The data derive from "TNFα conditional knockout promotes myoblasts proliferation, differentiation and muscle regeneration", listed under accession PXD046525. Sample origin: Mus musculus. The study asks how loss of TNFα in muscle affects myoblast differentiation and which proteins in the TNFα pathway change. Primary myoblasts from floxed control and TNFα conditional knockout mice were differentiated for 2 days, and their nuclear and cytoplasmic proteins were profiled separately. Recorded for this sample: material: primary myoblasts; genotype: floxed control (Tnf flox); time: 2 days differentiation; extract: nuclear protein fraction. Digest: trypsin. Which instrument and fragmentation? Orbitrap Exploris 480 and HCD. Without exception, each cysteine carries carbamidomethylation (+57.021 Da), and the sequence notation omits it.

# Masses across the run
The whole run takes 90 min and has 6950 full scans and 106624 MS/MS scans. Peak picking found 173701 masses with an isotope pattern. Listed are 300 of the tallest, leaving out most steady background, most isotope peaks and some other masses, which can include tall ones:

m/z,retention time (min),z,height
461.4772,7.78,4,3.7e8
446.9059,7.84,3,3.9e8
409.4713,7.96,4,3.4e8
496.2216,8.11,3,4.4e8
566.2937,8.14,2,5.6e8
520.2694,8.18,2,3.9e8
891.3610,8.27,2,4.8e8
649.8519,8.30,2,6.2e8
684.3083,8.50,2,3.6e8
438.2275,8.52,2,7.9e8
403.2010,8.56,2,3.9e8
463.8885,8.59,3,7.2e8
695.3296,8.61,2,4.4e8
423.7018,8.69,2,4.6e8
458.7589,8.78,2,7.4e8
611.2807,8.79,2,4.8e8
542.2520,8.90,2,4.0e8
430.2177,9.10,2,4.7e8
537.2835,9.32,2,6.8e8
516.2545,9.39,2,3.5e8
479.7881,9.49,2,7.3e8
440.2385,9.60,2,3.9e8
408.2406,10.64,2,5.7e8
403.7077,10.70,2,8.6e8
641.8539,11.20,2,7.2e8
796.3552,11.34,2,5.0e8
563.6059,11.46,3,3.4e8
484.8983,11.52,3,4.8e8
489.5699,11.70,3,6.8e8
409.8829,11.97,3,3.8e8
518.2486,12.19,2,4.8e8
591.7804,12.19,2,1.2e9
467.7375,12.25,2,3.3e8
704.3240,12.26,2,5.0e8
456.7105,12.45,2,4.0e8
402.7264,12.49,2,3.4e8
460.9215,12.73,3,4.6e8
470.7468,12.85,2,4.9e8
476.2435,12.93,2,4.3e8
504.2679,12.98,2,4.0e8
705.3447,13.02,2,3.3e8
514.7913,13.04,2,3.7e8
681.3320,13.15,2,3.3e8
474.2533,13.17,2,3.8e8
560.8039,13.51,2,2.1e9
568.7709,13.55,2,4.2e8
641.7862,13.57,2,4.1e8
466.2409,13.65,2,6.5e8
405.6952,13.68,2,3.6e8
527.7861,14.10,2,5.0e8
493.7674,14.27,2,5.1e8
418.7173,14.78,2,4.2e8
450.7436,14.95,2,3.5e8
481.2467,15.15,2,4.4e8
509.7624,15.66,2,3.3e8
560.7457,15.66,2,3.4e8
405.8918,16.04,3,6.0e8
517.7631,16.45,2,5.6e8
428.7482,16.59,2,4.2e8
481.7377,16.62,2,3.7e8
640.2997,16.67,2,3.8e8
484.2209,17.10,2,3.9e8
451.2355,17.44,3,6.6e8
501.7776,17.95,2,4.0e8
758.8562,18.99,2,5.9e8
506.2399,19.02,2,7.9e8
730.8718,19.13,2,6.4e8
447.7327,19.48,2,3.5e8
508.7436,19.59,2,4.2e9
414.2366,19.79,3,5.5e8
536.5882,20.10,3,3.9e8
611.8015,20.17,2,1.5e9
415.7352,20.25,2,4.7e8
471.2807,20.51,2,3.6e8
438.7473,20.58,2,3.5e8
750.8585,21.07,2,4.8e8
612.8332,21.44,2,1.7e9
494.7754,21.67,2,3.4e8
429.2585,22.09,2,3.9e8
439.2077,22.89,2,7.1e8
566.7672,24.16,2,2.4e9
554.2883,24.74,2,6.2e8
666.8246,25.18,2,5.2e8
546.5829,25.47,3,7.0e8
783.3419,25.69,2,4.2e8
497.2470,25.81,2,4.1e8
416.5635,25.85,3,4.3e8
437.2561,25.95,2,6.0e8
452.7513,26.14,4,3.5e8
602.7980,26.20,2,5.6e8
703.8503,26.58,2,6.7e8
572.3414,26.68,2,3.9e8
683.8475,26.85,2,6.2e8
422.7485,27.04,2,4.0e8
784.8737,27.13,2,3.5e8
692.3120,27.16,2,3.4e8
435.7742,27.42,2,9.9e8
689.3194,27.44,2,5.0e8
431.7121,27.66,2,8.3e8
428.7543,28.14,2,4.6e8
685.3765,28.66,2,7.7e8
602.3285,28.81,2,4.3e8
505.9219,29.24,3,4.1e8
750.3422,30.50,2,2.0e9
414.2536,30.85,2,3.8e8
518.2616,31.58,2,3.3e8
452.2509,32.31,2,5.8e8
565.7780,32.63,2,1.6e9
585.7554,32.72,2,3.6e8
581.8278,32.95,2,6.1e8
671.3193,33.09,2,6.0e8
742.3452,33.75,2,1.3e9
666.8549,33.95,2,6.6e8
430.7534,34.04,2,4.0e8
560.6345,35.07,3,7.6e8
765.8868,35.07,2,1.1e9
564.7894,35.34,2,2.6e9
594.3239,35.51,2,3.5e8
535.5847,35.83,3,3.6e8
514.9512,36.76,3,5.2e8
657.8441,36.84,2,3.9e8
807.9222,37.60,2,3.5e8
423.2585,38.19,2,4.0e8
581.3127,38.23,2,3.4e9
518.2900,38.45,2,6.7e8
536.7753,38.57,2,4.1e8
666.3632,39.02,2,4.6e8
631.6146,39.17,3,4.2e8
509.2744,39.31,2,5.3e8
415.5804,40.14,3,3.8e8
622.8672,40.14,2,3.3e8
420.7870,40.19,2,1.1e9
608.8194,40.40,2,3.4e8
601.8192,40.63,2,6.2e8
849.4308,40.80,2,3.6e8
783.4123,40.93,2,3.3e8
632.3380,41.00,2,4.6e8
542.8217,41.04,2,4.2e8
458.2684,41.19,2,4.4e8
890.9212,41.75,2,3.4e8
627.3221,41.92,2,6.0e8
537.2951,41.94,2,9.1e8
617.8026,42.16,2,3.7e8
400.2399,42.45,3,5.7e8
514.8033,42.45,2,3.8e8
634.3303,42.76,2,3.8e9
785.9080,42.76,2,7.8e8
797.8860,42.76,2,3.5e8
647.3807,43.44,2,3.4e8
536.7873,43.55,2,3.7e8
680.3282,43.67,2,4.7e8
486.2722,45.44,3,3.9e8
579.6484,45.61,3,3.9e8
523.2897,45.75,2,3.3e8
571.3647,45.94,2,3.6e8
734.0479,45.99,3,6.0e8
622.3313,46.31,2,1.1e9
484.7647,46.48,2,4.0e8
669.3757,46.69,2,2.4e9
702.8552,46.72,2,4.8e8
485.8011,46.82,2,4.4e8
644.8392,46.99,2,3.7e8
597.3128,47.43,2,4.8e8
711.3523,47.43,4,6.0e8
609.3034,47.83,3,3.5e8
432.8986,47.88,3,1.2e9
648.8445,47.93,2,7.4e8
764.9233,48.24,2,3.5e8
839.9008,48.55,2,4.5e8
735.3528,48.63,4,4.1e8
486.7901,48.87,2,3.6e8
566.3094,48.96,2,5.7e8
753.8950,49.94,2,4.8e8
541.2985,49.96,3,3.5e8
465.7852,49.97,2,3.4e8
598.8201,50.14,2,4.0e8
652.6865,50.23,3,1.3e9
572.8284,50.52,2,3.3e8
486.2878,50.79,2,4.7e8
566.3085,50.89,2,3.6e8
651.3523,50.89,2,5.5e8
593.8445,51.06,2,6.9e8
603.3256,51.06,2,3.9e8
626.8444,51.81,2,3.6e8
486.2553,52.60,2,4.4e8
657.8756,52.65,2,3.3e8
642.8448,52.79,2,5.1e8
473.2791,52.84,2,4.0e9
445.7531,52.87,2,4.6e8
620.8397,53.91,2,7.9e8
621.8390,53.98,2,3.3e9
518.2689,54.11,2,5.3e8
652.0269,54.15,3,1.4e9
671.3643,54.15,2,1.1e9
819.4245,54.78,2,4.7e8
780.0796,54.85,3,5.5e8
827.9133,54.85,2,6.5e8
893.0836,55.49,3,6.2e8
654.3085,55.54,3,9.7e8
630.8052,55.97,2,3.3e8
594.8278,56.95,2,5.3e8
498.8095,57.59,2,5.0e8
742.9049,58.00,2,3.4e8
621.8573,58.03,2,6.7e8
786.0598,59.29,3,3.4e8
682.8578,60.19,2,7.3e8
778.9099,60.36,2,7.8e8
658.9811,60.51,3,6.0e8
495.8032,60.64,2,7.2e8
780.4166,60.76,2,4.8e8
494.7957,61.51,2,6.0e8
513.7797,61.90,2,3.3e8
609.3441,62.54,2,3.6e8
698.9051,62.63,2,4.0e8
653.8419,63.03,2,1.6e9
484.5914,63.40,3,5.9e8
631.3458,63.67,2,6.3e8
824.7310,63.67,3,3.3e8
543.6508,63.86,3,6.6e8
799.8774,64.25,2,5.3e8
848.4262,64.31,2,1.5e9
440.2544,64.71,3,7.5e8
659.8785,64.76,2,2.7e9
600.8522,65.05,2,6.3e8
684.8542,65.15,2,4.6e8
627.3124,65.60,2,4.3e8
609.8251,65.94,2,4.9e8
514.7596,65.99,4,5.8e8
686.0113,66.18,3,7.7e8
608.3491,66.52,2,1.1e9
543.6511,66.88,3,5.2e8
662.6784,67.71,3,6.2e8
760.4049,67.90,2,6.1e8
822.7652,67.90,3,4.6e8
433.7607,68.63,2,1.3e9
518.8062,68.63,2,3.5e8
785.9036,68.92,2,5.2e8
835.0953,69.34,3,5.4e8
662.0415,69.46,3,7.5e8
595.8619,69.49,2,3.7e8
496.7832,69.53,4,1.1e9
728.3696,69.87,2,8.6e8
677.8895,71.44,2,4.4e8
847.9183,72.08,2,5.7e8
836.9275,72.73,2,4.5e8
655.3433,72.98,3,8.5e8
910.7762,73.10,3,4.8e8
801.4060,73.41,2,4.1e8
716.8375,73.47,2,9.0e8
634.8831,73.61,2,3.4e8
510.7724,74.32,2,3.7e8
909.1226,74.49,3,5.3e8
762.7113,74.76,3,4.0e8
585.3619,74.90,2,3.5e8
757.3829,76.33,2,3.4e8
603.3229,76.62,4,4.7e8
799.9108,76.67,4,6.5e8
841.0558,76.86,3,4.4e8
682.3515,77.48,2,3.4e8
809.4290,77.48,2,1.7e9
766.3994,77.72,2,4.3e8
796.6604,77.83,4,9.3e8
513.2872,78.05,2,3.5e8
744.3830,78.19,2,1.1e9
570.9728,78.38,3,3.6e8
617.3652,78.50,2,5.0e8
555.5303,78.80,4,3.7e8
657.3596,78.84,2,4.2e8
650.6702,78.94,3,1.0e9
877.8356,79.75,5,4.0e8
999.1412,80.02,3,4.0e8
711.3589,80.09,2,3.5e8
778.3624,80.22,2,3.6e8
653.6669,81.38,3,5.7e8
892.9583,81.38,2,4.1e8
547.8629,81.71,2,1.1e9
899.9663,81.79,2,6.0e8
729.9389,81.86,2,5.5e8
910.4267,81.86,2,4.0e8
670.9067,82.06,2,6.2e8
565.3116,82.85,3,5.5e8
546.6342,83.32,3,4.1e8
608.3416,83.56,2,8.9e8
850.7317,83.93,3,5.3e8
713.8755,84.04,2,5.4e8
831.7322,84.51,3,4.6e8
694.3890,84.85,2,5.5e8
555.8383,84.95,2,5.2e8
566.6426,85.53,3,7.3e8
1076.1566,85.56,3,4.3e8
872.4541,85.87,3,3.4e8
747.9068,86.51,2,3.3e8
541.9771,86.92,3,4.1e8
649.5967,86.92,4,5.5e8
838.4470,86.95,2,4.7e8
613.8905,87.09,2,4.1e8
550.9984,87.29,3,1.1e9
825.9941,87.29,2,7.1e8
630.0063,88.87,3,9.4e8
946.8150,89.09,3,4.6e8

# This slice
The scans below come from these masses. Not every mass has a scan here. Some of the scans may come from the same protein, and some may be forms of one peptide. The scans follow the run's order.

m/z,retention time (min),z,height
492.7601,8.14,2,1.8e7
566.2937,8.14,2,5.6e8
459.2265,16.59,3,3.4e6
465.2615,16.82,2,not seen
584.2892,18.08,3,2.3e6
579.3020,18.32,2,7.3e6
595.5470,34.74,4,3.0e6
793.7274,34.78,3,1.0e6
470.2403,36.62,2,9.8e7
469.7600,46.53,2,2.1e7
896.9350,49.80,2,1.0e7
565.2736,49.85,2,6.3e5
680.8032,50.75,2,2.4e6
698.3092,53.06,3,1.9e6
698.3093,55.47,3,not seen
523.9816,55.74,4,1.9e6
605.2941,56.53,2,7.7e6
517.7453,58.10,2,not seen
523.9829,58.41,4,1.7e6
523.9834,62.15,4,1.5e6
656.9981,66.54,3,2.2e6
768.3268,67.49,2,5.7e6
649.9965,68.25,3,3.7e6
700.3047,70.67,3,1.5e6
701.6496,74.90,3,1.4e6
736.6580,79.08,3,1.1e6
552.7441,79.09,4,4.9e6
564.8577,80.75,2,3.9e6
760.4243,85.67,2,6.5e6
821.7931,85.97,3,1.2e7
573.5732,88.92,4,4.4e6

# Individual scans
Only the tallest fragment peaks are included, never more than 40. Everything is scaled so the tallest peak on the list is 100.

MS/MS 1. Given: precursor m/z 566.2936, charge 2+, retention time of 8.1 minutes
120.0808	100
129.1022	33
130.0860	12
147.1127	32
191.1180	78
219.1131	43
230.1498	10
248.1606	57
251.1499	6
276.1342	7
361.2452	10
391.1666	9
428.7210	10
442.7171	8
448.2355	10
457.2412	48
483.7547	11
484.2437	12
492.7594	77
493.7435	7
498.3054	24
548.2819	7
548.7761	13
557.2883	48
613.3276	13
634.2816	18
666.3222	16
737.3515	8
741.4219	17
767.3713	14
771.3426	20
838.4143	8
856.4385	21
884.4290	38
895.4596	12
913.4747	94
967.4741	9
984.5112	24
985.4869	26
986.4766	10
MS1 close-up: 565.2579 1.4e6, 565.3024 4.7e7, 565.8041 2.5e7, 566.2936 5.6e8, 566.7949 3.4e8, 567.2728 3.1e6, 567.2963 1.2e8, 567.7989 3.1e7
Plausible peptides: {"FAGDKDHLTK": 0.99}
Peak annotations: y1 (147.1127) | y2 (248.1606) | y3 (361.2452) | y4 (498.3054) | y5 (613.3276) | y6 (741.4219) | y8 (913.4747) | y8^2+ (457.2412) | y9 (984.5112) | y9^2+ (492.7594) | b2 (219.1131) | b3 (276.1342) | b6 (634.2816) | b7 (771.3426) | b8 (884.4290) | b8^2+ (442.7171) | y1-H2O (129.1022) | y1-NH3 (130.0860) | y2-H2O (230.1498) | y8-H2O (895.4596) | y8-H2O^2+ (448.2355) | y9-H2O^2+ (483.7547) | a2 (191.1180) | parent-H2O^2+ (557.2883) | internal HL (251.1499) | immonium F (120.0808)

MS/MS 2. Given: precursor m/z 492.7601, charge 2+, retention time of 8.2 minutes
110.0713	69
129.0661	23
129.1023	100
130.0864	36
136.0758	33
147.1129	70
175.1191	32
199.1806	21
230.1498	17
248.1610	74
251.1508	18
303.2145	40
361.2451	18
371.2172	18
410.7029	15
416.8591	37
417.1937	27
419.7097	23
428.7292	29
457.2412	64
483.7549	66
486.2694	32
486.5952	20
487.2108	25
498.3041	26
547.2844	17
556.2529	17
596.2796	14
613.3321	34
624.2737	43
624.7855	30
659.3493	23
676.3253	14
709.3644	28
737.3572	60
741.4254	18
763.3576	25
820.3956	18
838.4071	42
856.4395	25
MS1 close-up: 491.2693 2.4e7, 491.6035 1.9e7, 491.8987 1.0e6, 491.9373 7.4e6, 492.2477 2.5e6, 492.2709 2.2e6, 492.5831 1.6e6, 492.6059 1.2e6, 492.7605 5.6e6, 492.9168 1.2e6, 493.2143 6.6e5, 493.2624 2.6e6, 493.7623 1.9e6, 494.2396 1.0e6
Relative to scan 1, the neutral mass is about 147.07 Da lighter. The two peak together, so the shorter may have broken off the longer in the ion source. Shared peaks include scan 1's y1, y2, y3, y4, y5, y6 and y8^2+. Moved by the same mass: scan 1's b3 to 129.0661 (b2 here), b6 to 487.2108 (b5 here), b7 to 624.2737 (b6 here), b8 to 737.3572 (b7 here).
Plausible peptides: {"AGDKDHLTK": 0.99}
Peak annotations: y1 (147.1129) | y2 (248.1610) | y3 (361.2451) | y4 (498.3041) | y5 (613.3321) | y6 (741.4254) | y6^2+ (371.2172) | y7^2+ (428.7292) | y8^2+ (457.2412) | b2 (129.0661) | b5 (487.2108) | b6 (624.2737) | b7 (737.3572) | b8 (838.4071) | b8^2+ (419.7097) | y1-H2O (129.1023) | y1-NH3 (130.0864) | y2-H2O (230.1498) | b8-H2O (820.3956) | b8-H2O^2+ (410.7029) | a6 (596.2796) | a7 (709.3644) | parent-H2O^2+ (483.7549) | internal HL (251.1508) | immonium H (110.0713)

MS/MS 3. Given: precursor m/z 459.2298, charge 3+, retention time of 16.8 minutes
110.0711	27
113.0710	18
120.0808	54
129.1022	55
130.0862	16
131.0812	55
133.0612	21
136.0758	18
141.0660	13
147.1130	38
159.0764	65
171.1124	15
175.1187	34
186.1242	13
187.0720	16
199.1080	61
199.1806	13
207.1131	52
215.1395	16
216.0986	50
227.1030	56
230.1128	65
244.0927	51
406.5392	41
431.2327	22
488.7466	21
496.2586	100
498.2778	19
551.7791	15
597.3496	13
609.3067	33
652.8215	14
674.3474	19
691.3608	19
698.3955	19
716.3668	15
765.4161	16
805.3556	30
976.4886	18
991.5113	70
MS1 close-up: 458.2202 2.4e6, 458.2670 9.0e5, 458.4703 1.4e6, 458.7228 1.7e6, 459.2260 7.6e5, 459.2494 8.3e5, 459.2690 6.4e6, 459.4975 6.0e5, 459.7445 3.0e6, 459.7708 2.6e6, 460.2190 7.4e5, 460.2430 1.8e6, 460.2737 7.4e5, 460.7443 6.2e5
Plausible peptides: {"ASPEPEKDFVEK": 0.90}
Peak annotations: y1 (147.1130) | y6 (765.4161) | y8 (991.5113) | y8^2+ (496.2586) | y10^2+ (609.3067) | y10^3+ (406.5392) | y11^2+ (652.8215) | b2 (159.0764) | y1-H2O (129.1022) | y1-NH3 (130.0862) | y9-H2O^2+ (551.7791) | b2-H2O (141.0660) | a2 (131.0812) | internal PEKDFV (716.3668) | immonium F (120.0808)

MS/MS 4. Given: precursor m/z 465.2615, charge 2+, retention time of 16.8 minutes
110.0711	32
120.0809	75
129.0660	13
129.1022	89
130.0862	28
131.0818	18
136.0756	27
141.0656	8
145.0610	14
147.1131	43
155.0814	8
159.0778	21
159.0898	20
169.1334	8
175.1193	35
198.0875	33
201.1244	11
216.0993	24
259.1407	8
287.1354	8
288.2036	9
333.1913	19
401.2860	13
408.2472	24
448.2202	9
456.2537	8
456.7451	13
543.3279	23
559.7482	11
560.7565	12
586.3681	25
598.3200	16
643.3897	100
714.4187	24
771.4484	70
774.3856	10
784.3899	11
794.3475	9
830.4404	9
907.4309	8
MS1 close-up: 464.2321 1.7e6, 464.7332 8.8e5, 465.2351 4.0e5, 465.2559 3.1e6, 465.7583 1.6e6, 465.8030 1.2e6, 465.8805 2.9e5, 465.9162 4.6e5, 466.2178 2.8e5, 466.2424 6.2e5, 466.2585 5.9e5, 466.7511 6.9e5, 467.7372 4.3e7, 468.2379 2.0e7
Plausible peptides: {"ASGAGGQLLR": 0.99}
Peak annotations: y1 (175.1193) | y2 (288.2036) | y3 (401.2860) | y5 (586.3681) | y6 (643.3897) | y8 (771.4484) | b2 (159.0778) | b3 (216.0993) | b4 (287.1354) | b2-H2O (141.0656) | b3-H2O (198.0875) | a2 (131.0818) | a4 (259.1407) | parent-H2O^2+ (456.2537) | parent-NH3^2+ (456.7451) | internal GA (129.0660) | internal SG (145.0610)

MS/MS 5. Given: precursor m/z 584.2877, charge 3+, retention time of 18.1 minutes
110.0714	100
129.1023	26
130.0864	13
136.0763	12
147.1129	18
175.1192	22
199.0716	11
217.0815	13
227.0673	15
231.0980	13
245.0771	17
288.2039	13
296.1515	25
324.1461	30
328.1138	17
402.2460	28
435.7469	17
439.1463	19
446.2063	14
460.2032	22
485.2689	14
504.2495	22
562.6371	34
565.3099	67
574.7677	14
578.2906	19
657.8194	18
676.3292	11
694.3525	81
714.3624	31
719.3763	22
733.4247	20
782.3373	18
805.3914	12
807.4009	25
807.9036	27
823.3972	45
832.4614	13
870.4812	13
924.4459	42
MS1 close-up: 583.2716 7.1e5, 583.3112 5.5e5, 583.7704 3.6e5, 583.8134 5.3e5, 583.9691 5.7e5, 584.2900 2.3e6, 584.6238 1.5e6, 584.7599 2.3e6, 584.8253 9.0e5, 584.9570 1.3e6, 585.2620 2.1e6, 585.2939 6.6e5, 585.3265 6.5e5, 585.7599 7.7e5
Plausible peptides: {"HWIGCGAHLSKPMEK": 0.99}
Peak annotations: y1 (147.1129) | y4 (504.2495) | y6 (719.3763) | y7 (832.4614) | y8^2+ (485.2689) | y12^2+ (657.8194) | y13^2+ (714.3624) | y14^2+ (807.4009) | b2 (324.1461) | b7 (782.3373) | b8^2+ (460.2032) | y1-H2O (129.1023) | y1-NH3 (130.0864) | a2 (296.1515) | parent-H2O^3+ (578.2906) | immonium H (110.0714) | y14^2+ isotope (807.9036)
Probable co-eluting peptide: EDTEEYNLR/2 at m/z 584.76, with y1 (175.1192) | b2 (245.0771) | y2 (288.2039) | y3 (402.2460) | y4 (565.3099) | y5 (694.3525) | y6 (823.3972) | y7 (924.4459)

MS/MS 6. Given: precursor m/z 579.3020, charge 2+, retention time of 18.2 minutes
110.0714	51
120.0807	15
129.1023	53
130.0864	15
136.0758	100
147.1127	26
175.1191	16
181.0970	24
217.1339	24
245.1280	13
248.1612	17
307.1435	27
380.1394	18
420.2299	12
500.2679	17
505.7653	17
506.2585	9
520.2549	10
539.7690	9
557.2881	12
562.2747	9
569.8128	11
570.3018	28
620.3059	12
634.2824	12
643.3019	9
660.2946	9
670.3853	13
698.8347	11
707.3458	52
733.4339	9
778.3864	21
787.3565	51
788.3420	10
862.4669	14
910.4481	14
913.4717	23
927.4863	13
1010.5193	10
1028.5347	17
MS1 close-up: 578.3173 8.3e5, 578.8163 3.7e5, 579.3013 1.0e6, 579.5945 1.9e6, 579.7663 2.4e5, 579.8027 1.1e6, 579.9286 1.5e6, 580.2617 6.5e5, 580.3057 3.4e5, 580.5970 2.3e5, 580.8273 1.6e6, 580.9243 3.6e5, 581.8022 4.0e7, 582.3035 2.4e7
Plausible peptides: unidentified

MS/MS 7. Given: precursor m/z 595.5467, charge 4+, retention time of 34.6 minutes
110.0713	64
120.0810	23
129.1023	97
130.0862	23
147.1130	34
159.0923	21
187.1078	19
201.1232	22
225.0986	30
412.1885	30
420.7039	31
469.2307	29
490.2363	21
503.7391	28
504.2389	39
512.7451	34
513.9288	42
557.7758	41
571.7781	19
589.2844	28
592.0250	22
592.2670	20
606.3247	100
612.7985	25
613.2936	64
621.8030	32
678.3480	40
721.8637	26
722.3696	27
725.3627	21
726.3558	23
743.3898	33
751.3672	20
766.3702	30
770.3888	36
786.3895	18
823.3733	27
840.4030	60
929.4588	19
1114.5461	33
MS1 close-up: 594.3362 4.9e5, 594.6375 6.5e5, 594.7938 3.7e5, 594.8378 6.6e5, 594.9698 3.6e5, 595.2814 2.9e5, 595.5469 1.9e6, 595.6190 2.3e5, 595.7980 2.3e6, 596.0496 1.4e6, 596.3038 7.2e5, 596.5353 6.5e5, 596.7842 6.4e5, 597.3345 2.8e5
Plausible peptides: {"KPFHTDNPSIQGQWHPFTNK": 0.99}
Peak annotations: y1 (147.1130) | y5 (606.3247) | y6 (743.3898) | y7 (929.4588) | y9 (1114.5461) | y9^2+ (557.7758) | y10^2+ (621.8030) | y11^2+ (678.3480) | y12^2+ (721.8637) | y13^2+ (770.3888) | y13^3+ (513.9288) | b6 (726.3558) | b7 (840.4030) | b7^2+ (420.7039) | b8^2+ (469.2307) | b9^2+ (512.7451) | y1-H2O (129.1023) | y1-NH3 (130.0862) | y10-H2O^2+ (612.7985) | y10-NH3^2+ (613.2936) | b7-NH3 (823.3733) | b7-NH3^2+ (412.1885) | b9-H2O^2+ (503.7391) | internal SI (201.1232) | immonium H (110.0713) | immonium F (120.0810) | immonium W (159.0923) | y12^2+ isotope (722.3696)

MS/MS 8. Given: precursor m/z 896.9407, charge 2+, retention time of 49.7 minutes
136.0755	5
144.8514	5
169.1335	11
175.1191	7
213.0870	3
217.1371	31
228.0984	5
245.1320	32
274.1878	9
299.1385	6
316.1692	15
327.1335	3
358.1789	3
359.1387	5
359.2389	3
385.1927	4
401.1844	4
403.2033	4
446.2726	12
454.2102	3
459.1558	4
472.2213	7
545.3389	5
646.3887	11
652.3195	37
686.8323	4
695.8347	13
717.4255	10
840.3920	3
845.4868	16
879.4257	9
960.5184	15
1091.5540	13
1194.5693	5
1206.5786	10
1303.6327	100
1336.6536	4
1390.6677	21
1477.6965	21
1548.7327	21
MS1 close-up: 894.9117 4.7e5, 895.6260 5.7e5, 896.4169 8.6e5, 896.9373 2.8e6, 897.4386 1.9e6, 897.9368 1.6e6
Plausible peptides: {"IMASSPDMDQATVSALR": 0.90}
Peak annotations: y1 (175.1191) | y3 (359.2389) | y4 (446.2726) | y5 (545.3389) | y6 (646.3887) | y7 (717.4255) | y8 (845.4868) | y9 (960.5184) | y10 (1091.5540) | y11 (1206.5786) | y12 (1303.6327) | y12^2+ (652.3195) | y13 (1390.6677) | y13^2+ (695.8347) | y14 (1477.6965) | y15 (1548.7327) | y16^2+ (840.3920) | b2 (245.1320) | b3 (316.1692) | b4 (403.2033) | y13-H2O^2+ (686.8323) | b4-H2O (385.1927) | b5-H2O (472.2213) | a2 (217.1371) | internal PD (213.0870) | internal PDMD (459.1558)

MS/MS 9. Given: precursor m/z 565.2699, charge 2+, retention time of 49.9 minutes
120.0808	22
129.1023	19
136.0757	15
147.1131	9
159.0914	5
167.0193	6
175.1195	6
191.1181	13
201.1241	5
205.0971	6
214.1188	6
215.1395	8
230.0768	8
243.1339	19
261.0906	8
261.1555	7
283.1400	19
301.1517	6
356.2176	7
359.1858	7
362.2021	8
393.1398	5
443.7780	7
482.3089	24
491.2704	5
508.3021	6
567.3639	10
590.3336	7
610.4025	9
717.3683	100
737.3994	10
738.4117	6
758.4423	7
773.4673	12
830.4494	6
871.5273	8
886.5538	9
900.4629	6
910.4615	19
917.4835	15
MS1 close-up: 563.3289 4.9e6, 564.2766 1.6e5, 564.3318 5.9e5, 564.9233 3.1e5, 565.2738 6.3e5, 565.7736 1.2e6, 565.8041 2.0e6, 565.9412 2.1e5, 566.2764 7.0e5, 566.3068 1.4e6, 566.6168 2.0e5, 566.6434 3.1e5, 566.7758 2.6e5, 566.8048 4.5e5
Plausible peptides: {"NDYFVVNMK": 0.90}
Peak annotations: y1 (147.1131) | y5 (590.3336) | y6 (737.3994) | y7 (900.4629) | b2 (230.0768) | b3 (393.1398) | y1-H2O (129.1023) | immonium F (120.0808) | immonium Y (136.0757)

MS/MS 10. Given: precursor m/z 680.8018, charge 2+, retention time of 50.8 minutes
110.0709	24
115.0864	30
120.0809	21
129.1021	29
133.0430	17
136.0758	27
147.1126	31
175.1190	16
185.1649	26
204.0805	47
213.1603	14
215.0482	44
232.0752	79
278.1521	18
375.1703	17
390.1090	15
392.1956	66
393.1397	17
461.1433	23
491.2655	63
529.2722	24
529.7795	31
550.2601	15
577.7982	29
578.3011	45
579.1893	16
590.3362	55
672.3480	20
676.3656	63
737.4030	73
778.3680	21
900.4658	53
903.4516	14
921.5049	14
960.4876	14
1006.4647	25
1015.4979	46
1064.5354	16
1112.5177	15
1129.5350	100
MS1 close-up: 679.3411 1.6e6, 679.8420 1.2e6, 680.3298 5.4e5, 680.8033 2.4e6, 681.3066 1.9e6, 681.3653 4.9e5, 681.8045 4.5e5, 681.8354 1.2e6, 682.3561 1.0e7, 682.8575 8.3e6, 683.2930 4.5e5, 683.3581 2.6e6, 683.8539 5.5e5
Relative to scan 9, the neutral mass is about 231.06 Da heavier. Shared peaks include scan 9's y1, y5, y6 and y7. Shifted by that mass: scan 9's b2 to 461.1433 (b4 here).
Plausible peptides: {"ACNDYFVVNMK": 0.90}
Peak annotations: y1 (147.1126) | y2 (278.1521) | y3 (392.1956) | y4 (491.2655) | y5 (590.3362) | y6 (737.4030) | y7 (900.4658) | y8 (1015.4979) | y9 (1129.5350) | b2 (232.0752) | b4 (461.1433) | y1-H2O (129.1021) | y3-NH3 (375.1703) | y9-NH3 (1112.5177) | a2 (204.0805) | internal CND (390.1090) | internal NDY (393.1397) | immonium F (120.0809) | immonium C(cam) (133.0430) | immonium Y (136.0758)

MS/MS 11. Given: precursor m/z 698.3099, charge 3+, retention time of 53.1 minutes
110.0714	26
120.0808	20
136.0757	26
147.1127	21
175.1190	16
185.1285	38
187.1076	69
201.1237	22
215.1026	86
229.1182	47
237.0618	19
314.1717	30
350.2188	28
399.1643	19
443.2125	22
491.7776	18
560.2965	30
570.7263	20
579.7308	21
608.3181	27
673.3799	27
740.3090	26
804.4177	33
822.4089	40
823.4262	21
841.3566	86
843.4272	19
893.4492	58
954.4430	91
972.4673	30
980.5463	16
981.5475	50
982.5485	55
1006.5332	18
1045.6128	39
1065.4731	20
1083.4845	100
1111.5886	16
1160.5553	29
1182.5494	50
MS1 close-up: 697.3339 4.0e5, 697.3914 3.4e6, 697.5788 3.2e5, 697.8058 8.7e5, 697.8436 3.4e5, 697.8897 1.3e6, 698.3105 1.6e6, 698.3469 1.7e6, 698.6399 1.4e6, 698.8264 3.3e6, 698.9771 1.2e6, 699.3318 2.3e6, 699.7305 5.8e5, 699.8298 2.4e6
Plausible peptides: {"PSQM(ox)EHAMETMMLTFHR": 0.70, "PSQMEHAM(ox)ETMMLTFHR": 0.15}
Peak annotations, assuming the first: y1 (175.1190) | y4 (560.2965) | y5 (673.3799) | y6 (804.4177) | b7^2+ (399.1643) | b10^2+ (579.7308) | b10-H2O^2+ (570.7263) | immonium H (110.0714) | immonium F (120.0808)
Probable co-eluting peptide: DVVELTDDTFDK/2 at m/z 698.83, with y1 (147.1127) | b2 (215.1026) | b3 (314.1717) | b4 (443.2125) | y6 (740.3090) | y7 (841.3566) | y8 (954.4430) | y9 (1083.4845) | y10 (1182.5494)

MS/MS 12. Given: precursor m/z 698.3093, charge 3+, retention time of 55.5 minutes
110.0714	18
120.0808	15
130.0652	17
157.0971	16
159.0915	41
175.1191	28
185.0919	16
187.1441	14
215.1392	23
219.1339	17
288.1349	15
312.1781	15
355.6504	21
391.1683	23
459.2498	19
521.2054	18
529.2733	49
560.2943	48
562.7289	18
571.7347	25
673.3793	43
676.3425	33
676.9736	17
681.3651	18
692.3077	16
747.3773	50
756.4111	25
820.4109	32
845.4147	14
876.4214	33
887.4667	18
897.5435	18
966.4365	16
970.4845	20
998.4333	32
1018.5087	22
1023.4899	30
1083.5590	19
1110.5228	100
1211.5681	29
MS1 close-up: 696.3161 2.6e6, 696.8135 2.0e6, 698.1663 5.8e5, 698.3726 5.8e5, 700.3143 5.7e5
Plausible peptides: {"PSQMEHAMETMM(ox)LTFHR": 0.80, "PSQMEHAMETM(ox)MLTFHR": 0.15}
Peak annotations, assuming the first: y1 (175.1191) | y2 (312.1781) | y3 (459.2498) | y4 (560.2943) | y5 (673.3793) | y6 (820.4109) | y16^2+ (998.4333) | b2 (185.0919) | b6^2+ (355.6504) | b7^2+ (391.1683) | b9^2+ (521.2054) | b10^2+ (571.7347) | y6-CH4SO (756.4111) | y16-CH4SO^2+ (966.4365) | b10-H2O^2+ (562.7289) | a2 (157.0971) | parent-CH4SO^3+ (676.9736) | immonium H (110.0714) | immonium F (120.0808)

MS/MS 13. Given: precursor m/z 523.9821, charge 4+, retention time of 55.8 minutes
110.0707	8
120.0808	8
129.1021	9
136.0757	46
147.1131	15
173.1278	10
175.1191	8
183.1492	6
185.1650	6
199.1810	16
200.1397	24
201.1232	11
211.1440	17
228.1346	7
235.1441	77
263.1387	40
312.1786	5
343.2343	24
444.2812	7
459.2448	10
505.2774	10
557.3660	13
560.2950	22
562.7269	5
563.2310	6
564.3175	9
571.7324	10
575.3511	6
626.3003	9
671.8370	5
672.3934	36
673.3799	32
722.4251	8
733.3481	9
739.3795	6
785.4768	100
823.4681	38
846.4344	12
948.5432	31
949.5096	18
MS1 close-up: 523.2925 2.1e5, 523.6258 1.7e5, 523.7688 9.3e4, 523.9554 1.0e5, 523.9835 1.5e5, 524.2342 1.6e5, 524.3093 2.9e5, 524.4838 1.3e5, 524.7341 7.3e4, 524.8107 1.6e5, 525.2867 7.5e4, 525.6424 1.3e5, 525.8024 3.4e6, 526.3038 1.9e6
Plausible peptides: {"PSQMEHAMETMM(ox)LTFHR": 0.45, "PSQMEHAMETM(ox)MLTFHR": 0.35, "PSQMEHAM(ox)ETMMLTFHR": 0.05, "PSQM(ox)EHAMETMMLTFHR": 0.05}
Peak annotations, assuming the first: y1 (175.1191) | y2 (312.1786) | y3 (459.2448) | y4 (560.2950) | y5 (673.3799) | b10^2+ (571.7324) | b10-H2O^2+ (562.7269) | immonium H (110.0707) | immonium F (120.0808) | b10-H2O^2+ isotope (563.2310)
Probable co-eluting peptide: VYLDLTPVK/2 at m/z 524.31, with y1 (147.1131) | b2 (263.1387) | y3 (343.2343) | y4 (444.2812) | y5 (557.3660) | y6 (672.3934) | y7 (785.4768) | y8 (948.5432)

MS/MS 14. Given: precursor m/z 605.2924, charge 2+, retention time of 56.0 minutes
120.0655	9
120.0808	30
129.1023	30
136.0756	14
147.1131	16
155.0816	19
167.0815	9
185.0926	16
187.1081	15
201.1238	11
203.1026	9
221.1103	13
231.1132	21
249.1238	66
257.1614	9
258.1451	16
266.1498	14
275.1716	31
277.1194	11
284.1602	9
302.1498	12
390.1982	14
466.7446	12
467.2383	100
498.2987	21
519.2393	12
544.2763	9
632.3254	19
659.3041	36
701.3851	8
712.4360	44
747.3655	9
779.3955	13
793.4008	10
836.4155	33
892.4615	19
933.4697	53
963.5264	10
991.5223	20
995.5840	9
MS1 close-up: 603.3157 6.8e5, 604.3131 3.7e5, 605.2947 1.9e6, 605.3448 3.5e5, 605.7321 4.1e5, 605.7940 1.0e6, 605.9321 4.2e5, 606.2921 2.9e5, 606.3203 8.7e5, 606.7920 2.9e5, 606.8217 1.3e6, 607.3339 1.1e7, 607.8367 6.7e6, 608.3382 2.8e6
Plausible peptides: {"EFPGFLEN(deam)QK": 0.99}
Peak annotations: y1 (147.1131) | y2 (275.1716) | y3 (390.1982) | y4 (519.2393) | y5 (632.3254) | y6 (779.3955) | y7 (836.4155) | y8 (933.4697) | y8^2+ (467.2383) | b2 (277.1194) | y1-H2O (129.1023) | y2-H2O (257.1614) | y2-NH3 (258.1451) | a2 (249.1238) | internal PG (155.0816) | internal FPG (302.1498) | internal PGFLE (544.2763) | internal PGFLEN(deam) (659.3041) | immonium F (120.0808)

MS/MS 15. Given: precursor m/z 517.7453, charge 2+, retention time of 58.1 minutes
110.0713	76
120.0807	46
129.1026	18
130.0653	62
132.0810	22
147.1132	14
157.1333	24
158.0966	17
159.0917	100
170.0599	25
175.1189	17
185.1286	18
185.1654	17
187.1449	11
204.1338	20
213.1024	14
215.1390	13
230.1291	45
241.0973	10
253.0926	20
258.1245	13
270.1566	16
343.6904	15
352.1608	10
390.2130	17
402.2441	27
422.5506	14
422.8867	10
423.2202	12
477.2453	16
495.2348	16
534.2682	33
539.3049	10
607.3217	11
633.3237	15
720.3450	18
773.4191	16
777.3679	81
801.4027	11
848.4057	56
Plausible peptides: {"WAGWGSWGK": 0.99}
Peak annotations: y1 (147.1132) | y2 (204.1338) | y3 (390.2130) | y4 (477.2453) | y5 (534.2682) | y6 (720.3450) | y7 (777.3679) | y8 (848.4057) | b2 (258.1245) | y1-H2O (129.1026) | y6-NH3^2+ (352.1608) | a2 (230.1291) | immonium W (159.0917)

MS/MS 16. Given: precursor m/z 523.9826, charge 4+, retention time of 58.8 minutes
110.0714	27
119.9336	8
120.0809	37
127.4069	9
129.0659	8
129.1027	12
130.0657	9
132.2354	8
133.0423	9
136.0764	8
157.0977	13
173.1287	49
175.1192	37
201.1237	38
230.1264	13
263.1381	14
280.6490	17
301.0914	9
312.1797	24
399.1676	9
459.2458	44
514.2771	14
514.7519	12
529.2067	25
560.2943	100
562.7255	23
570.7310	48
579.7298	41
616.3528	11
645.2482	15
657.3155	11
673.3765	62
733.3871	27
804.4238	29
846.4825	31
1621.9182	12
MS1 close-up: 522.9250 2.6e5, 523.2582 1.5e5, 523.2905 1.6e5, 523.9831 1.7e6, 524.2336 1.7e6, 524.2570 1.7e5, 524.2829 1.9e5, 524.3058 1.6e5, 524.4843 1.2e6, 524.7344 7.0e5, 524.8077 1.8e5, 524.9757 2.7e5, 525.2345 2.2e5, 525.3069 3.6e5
Plausible peptides: {"PSQM(ox)EHAMETMMLTFHR": 0.75, "PSQMEHAM(ox)ETMMLTFHR": 0.20}
Peak annotations, assuming the first: y1 (175.1192) | y2 (312.1797) | y3 (459.2458) | y3^2+ (230.1264) | y4 (560.2943) | y4^2+ (280.6490) | y5 (673.3765) | y6 (804.4238) | b7^2+ (399.1676) | b9^2+ (529.2067) | b10^2+ (579.7298) | b11^2+ (645.2482) | b10-H2O^2+ (570.7310) | a2 (157.0977) | immonium H (110.0714) | immonium F (120.0809)

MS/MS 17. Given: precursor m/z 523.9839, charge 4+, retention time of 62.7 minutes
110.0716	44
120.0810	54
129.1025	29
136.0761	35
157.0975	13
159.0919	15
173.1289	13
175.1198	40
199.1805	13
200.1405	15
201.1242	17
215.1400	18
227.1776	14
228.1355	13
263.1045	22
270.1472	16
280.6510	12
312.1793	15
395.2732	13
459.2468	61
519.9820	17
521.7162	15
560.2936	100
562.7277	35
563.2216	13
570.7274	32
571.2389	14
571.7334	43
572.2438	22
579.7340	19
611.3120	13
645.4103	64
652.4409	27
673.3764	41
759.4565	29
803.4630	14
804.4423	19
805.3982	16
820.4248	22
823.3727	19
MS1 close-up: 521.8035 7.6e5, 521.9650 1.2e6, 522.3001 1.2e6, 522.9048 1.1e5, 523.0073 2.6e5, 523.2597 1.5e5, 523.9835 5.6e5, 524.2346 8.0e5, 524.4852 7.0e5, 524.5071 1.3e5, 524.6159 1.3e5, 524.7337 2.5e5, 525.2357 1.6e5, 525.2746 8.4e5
Plausible peptides: {"PSQMEHAMETMM(ox)LTFHR": 0.60, "PSQMEHAMETM(ox)MLTFHR": 0.15, "PSQMEHAM(ox)ETMMLTFHR": 0.05, "PSQM(ox)EHAMETMMLTFHR": 0.05}
Peak annotations, assuming the first: y1 (175.1198) | y2 (312.1793) | y3 (459.2468) | y4 (560.2936) | y4^2+ (280.6510) | y5 (673.3764) | y6 (820.4248) | b10^2+ (571.7334) | b10-H2O^2+ (562.7277) | b10-NH3^2+ (563.2216) | a2 (157.0975) | internal LT (215.1400) | immonium H (110.0716) | immonium F (120.0810)

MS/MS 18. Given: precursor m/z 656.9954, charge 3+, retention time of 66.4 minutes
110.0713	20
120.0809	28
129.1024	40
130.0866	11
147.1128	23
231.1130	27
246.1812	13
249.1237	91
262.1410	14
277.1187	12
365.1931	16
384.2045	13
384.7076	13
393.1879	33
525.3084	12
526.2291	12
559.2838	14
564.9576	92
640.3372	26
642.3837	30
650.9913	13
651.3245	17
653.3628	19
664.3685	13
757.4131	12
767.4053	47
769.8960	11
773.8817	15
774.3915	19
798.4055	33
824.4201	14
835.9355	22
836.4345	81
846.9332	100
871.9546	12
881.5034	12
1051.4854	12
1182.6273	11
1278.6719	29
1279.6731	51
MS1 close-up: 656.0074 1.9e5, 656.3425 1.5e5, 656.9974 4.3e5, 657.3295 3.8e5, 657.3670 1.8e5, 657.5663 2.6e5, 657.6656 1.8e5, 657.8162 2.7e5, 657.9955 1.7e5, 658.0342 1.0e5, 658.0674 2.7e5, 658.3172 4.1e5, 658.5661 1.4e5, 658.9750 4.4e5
Plausible peptides: {"EFPGFLENQKDPLAVDK + a sodium ion in place of a proton (+21.982 Da) (site open)": 0.40}
Peak annotations: y1 (147.1128) | y2 (262.1410) | y6 (642.3837) | y7 (757.4131) | y13^2+ (769.8960) | y14^2+ (798.4055) | y15^2+ (846.9332) | y15^3+ (564.9576) | b2 (277.1187) | y1-H2O (129.1024) | y1-NH3 (130.0866) | a2 (249.1237) | parent-H2O^3+ (650.9913) | parent-NH3^3+ (651.3245) | internal FLE(na)N (526.2291) | immonium F (120.0809)

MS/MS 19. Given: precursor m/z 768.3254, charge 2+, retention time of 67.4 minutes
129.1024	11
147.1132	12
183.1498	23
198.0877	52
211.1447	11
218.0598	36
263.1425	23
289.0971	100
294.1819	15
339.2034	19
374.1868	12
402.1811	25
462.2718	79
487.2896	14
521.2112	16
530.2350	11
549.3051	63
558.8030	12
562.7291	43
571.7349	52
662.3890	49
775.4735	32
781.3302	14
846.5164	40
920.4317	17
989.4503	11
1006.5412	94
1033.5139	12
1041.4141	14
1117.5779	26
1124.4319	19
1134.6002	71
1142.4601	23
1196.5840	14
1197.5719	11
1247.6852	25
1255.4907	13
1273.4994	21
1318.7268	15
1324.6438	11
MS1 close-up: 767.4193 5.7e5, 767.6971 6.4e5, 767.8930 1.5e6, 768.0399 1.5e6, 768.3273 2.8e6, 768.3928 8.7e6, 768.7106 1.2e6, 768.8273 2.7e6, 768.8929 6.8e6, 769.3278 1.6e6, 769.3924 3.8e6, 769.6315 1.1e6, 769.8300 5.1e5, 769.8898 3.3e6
Plausible peptides: {"PSQMEHAMETMML": 0.70}
Peak annotations: y2 (263.1425) | b7 (781.3302) | b9 (1041.4141) | b9^2+ (521.2112) | b10 (1142.4601) | b10^2+ (571.7349) | b11 (1273.4994) | b10-H2O^2+ (562.7291) | b11-H2O (1255.4907)

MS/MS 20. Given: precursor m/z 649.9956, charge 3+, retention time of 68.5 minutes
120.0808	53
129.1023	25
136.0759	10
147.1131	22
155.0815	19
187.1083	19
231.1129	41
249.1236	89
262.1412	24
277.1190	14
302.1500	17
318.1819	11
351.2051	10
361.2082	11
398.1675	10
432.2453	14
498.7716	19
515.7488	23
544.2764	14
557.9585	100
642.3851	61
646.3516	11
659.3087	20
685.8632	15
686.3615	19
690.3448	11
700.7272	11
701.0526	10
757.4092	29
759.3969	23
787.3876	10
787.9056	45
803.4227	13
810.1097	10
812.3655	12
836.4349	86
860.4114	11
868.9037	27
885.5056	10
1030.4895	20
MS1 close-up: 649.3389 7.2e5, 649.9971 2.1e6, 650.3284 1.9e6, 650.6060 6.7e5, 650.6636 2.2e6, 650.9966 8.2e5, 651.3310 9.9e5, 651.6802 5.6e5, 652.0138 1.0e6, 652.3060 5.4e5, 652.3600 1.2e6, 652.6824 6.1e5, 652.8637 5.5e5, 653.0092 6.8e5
Against scan 14, this peptide measures about 738.39 Da heavier. Shared peaks include that scan's b2 and y1. Moved by the same mass, divided by the ion's charge: that scan's y8^2+ to 836.4349 (y15^2+ here).
Plausible peptides: {"EFPGFLEN(deam)QKDPLAVDK": 0.95, "EFPGFLENQ(deam)KDPLAVDK": 0.05}
Peak annotations, assuming the first: y1 (147.1131) | y2 (262.1412) | y3 (361.2082) | y4 (432.2453) | y6 (642.3851) | y7 (757.4092) | y8 (885.5056) | y12^2+ (685.8632) | y13^2+ (759.3969) | y14^2+ (787.9056) | y15^2+ (836.4349) | y15^3+ (557.9585) | b2 (277.1190) | y1-H2O (129.1023) | y9-NH3^2+ (498.7716) | a2 (249.1236) | internal PG (155.0815) | internal FPG (302.1500) | internal GFL (318.1819) | internal PGFLE (544.2764) | internal PGFLEN(deam) (659.3087) | immonium F (120.0808) | y12^2+ isotope (686.3615)

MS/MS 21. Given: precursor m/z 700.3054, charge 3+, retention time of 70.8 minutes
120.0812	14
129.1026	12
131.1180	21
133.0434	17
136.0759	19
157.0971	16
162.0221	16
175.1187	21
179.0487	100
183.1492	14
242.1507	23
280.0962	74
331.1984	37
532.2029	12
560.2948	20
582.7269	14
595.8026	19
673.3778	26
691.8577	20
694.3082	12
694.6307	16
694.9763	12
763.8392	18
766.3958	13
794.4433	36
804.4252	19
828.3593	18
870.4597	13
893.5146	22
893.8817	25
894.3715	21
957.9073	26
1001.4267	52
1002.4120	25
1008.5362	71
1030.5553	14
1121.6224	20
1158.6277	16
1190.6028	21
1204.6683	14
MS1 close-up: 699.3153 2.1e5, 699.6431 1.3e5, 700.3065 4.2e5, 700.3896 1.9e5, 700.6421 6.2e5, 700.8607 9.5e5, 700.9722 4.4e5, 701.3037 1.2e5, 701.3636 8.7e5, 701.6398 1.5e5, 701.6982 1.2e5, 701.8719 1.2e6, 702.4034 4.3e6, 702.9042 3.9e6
Plausible peptides: {"PSQMEHAMETMMLTFHR, carrying a sodium ion in place of a proton (+21.982 Da) at an undetermined site": 0.90}
Peak annotations: y1 (175.1187) | y4 (560.2948) | y5 (673.3778) | y6 (804.4252) | y12^2+ (763.8392) | y13^2+ (828.3593) | y14^2+ (893.8817) | y15^2+ (957.9073) | y16^2+ (1001.4267) | b9^2+ (532.2029) | b10^2+ (582.7269) | b15^2+ (894.3715) | a2 (157.0971) | parent-H2O^3+ (694.3082) | parent-NH3^3+ (694.6307) | immonium F (120.0812)

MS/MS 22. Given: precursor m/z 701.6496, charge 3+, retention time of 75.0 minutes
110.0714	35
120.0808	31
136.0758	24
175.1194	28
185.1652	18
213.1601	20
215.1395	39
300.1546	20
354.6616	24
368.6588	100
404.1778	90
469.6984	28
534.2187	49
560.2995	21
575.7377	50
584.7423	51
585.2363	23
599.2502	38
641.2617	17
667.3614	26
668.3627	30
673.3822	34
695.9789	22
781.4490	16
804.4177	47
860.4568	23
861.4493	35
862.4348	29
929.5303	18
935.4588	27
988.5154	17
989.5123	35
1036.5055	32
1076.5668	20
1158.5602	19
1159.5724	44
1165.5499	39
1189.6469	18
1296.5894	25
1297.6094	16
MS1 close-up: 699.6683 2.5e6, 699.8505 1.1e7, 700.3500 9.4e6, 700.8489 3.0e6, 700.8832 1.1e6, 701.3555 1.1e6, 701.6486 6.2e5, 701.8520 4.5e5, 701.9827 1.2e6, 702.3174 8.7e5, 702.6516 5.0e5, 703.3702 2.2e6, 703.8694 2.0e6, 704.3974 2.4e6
Relative to scan 21, the neutral mass is about 4.03 Da heavier. Recurring here: that scan's y1, y4, y5 and y6. Moved by the same mass, divided by the ion's charge: that scan's b9^2+ to 534.2187, b10^2+ to 584.7423.
Plausible peptides: {"(+26)-PSQMEHAMETMMLTFHR": 0.65}
Peak annotations: y1 (175.1194) | y4 (560.2995) | y5 (673.3822) | y6 (804.4177) | y7 (935.4588) | y8 (1036.5055) | y9 (1165.5499) | y10 (1296.5894) | b5 (599.2502) | b6^2+ (368.6588) | b7^2+ (404.1778) | b8^2+ (469.6984) | b9^2+ (534.2187) | b10^2+ (584.7423) | b10-H2O^2+ (575.7377) | b11-H2O^2+ (641.2617) | parent-NH3^3+ (695.9789) | internal LT (215.1395) | immonium H (110.0714) | immonium F (120.0808)

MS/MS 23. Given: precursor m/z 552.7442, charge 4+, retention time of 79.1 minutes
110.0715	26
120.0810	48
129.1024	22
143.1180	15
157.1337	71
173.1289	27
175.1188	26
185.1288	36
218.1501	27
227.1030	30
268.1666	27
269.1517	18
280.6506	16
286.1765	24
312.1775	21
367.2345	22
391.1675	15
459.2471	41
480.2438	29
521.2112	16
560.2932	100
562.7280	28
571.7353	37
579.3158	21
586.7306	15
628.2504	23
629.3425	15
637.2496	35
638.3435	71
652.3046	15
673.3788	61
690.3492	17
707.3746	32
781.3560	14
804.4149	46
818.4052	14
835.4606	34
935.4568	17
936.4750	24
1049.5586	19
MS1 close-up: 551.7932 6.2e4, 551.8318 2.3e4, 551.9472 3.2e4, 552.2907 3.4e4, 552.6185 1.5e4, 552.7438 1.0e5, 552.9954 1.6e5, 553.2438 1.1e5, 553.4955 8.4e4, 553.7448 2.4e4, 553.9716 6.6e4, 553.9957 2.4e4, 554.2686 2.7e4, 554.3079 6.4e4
Compared with scan 21, this peptide measures about 109.05 Da heavier. Recurring here: that scan's y1, y4, y5 and y6. Shifted by that mass, divided by the ion's charge: that scan's b9^2+ to 586.7306 (b10^2+ here), b10^2+ to 637.2496 (b11^2+ here).
Plausible peptides: {"MPSQMEHAMETMMLTFHR": 0.90}
Peak annotations: y1 (175.1188) | y2 (312.1775) | y3 (459.2471) | y4 (560.2932) | y4^2+ (280.6506) | y5 (673.3788) | y6 (804.4149) | y7 (935.4568) | b10^2+ (586.7306) | b11^2+ (637.2496) | b11-H2O^2+ (628.2504) | immonium H (110.0715) | immonium F (120.0810)

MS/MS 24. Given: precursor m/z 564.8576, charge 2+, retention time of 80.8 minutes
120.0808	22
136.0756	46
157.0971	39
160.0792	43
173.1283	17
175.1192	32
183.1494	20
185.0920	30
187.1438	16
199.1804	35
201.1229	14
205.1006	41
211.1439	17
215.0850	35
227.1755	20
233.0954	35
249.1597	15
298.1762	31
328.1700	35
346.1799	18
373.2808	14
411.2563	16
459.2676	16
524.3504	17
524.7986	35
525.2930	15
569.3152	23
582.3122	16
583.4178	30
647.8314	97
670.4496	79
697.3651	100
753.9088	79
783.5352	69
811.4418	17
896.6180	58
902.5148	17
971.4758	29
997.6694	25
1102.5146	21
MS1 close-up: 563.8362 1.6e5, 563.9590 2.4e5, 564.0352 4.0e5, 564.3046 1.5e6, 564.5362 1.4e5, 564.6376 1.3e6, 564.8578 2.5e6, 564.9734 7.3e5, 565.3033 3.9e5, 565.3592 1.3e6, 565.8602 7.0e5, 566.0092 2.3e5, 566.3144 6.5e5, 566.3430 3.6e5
Plausible peptides: {"MTLISPIILK": 0.99}
Peak annotations: y3 (373.2808) | y5 (583.4178) | y6 (670.4496) | y7 (783.5352) | y8 (896.6180) | y9 (997.6694) | b2 (233.0954) | b3 (346.1799) | b4 (459.2676) | b2-H2O (215.0850) | b3-H2O (328.1700) | a2 (205.1006) | internal ISP (298.1762)
Probable co-eluting peptide: LSYLLMCLESAVHR/3 at m/z 564.63, with y1 (175.1192) | b2 (201.1229) | y5 (569.3152) | y7 (811.4418) | y8 (971.4758) | y9 (1102.5146)

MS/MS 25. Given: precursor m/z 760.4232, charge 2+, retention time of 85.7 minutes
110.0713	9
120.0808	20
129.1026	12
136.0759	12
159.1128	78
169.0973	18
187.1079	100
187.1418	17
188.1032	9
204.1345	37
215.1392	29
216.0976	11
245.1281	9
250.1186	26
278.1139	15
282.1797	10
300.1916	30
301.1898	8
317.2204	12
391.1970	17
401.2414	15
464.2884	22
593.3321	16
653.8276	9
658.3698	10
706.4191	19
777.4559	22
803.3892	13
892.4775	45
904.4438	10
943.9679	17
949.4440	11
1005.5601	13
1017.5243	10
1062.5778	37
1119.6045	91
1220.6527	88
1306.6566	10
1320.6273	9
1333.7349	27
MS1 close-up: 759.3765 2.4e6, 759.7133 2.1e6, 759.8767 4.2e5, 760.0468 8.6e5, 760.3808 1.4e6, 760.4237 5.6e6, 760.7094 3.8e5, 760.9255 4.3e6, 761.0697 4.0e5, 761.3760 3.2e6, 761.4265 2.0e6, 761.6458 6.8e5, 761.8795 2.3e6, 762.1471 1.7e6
Plausible peptides: {"SVLTGGLDALEFIGK": 0.99}
Peak annotations: y2 (204.1345) | y3 (317.2204) | y4 (464.2884) | y5 (593.3321) | y6 (706.4191) | y7 (777.4559) | y8 (892.4775) | y9 (1005.5601) | y10 (1062.5778) | y11 (1119.6045) | y12 (1220.6527) | y13 (1333.7349) | b2 (187.1079) | b3 (300.1916) | b4 (401.2414) | y1-H2O (129.1026) | y13-H2O^2+ (658.3698) | b2-H2O (169.0973) | b3-H2O (282.1797) | a2 (159.1128) | internal LT (215.1392) | internal TGG (216.0976) | immonium F (120.0808)

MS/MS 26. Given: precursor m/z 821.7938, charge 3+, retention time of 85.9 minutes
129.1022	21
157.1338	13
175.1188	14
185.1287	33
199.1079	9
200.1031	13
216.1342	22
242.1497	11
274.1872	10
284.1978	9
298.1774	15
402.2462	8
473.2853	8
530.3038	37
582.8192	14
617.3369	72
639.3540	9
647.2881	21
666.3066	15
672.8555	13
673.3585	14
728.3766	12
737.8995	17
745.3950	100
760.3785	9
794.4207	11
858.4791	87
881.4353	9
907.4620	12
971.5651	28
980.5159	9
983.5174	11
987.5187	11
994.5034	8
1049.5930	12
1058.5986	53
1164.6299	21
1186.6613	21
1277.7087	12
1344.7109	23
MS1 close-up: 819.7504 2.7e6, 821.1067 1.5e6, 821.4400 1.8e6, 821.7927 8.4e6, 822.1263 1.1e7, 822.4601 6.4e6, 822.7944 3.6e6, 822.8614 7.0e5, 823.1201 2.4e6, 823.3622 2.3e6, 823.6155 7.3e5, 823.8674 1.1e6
Plausible peptides: {"IAVSKPN(deam)GPLADLQSLLQSGAQVR": 0.90}
Peak annotations: y1 (175.1188) | y2 (274.1872) | y3 (402.2462) | y4 (473.2853) | y5 (530.3038) | y6 (617.3369) | y7 (745.3950) | y8 (858.4791) | y9 (971.5651) | y10 (1058.5986) | y11 (1186.6613) | b2 (185.1287) | b3 (284.1978) | b11 (1049.5930) | b12 (1164.6299) | b12^2+ (582.8192) | b13 (1277.7087) | b13^2+ (639.3540) | y7-NH3 (728.3766) | b15-H2O^2+ (737.8995) | a2 (157.1338) | internal AQ (200.1031) | internal SK (216.1342) | internal LQ (242.1497)

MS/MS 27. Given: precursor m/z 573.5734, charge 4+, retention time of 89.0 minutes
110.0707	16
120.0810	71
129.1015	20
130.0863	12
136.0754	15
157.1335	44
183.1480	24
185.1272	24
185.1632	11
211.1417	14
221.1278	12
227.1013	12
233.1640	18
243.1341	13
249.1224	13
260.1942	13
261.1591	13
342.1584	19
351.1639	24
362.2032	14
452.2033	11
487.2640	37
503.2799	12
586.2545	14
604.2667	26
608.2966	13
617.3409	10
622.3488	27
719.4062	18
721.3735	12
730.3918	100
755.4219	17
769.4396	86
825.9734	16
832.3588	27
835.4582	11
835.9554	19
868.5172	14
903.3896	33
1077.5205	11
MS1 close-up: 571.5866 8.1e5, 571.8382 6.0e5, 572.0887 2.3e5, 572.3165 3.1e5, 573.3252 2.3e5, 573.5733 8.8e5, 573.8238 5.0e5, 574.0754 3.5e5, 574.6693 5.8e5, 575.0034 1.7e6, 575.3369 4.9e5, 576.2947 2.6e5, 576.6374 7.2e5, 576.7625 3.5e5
Plausible peptides: {"LFTFLPLPEIDHIMQLHVK": 0.99}
Peak annotations: y6 (755.4219) | y7 (868.5172) | y8^2+ (503.2799) | y10^2+ (617.3409) | y12^2+ (730.3918) | y12^3+ (487.2640) | y14^2+ (835.4582) | b2 (261.1591) | b3 (362.2032) | b5 (622.3488) | b6 (719.4062) | y1-H2O (129.1015) | y1-NH3 (130.0863) | y12-H2O^2+ (721.3735) | a2 (233.1640) | internal LP-CO (183.1480) | internal LP (211.1417) | internal FT-CO (221.1278) | internal PE (227.1013) | internal EI (243.1341) | internal FT (249.1224) | immonium H (110.0707) | immonium F (120.0810) | y14^2+ isotope (835.9554)

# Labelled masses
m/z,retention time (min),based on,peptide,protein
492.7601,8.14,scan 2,AGDKDHLTK,S100a10
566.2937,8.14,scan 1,FAGDKDHLTK,S100a10
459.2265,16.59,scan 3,ASPEPEKDFVEK,Zmynd8
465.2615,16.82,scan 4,ASGAGGQLLR,Kdm4b
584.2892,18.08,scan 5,HWIGCGAHLSKPMEK,Mrps16
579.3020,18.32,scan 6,unknown,-
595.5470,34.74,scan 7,KPFHTDNPSIQGQWHPFTNK,Mrpl43
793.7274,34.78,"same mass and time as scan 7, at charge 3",KPFHTDNPSIQGQWHPFTNK,Mrpl43
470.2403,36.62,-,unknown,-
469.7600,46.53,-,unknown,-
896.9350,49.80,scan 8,IMASSPDMDQATVSALR,Pycr1
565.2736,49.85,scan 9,NDYFVVNMK,S100a10
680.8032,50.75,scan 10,ACNDYFVVNMK,S100a10
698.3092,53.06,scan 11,PSQM(ox)EHAMETMMLTFHR (site uncertain),S100a10
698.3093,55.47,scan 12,PSQMEHAMETMM(ox)LTFHR (site uncertain),S100a10
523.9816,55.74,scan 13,PSQMEHAMETMM(ox)LTFHR (site uncertain),S100a10
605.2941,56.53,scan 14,EFPGFLEN(deam)QK,S100a10
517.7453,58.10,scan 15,WAGWGSWGK,Fam114a1
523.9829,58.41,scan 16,PSQM(ox)EHAMETMMLTFHR (site uncertain),S100a10
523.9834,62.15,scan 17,PSQMEHAMETMM(ox)LTFHR (site uncertain),S100a10
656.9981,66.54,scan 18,"EFPGFLENQKDPLAVDK, carrying a sodium ion in place of a proton (+21.982 Da) at an undetermined site (only a guess)","S100a10, if the peptide is right"
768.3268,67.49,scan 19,PSQMEHAMETMML (uncertain),"S100a10, if the peptide is right"
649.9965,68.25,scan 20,EFPGFLEN(deam)QKDPLAVDK (site uncertain),S100a10
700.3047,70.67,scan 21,PSQMEHAMETMMLTFHR + a sodium ion in place of a proton (+21.982 Da) (site open),S100a10
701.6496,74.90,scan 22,(+26)-PSQMEHAMETMMLTFHR (uncertain),"S100a10, if the peptide is right"
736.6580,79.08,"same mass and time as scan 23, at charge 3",MPSQMEHAMETMMLTFHR,S100a10
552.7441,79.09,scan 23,MPSQMEHAMETMMLTFHR,S100a10
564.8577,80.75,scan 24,MTLISPIILK,Kdm4b
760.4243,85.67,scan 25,SVLTGGLDALEFIGK,Fam114a1
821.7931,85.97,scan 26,IAVSKPN(deam)GPLADLQSLLQSGAQVR,Pld3
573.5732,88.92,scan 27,LFTFLPLPEIDHIMQLHVK,Yars2

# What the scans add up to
- Scans 1, 2, 9, 10, 11, 12, 13, 14, 16, 17, 20, 21 and 23: 8 peptides of Protein S100-A10 (S100a10, P08207). These scans cover residues 1-28, 38-54 and 82-92 of its 97 residues. Scans 18, 19 and 22 may belong here too.
- Scans 4 and 24: 2 peptides of Lysine-specific demethylase 4B (Kdm4b, Q91VY5). These scans cover residues 243-252 and 896-905 of its 1086 residues.
- Scans 15 and 25: 2 peptides of Protein Noxp20 (Fam114a1, Q9D281). These scans cover residues 127-135 and 223-237 of its 569 residues.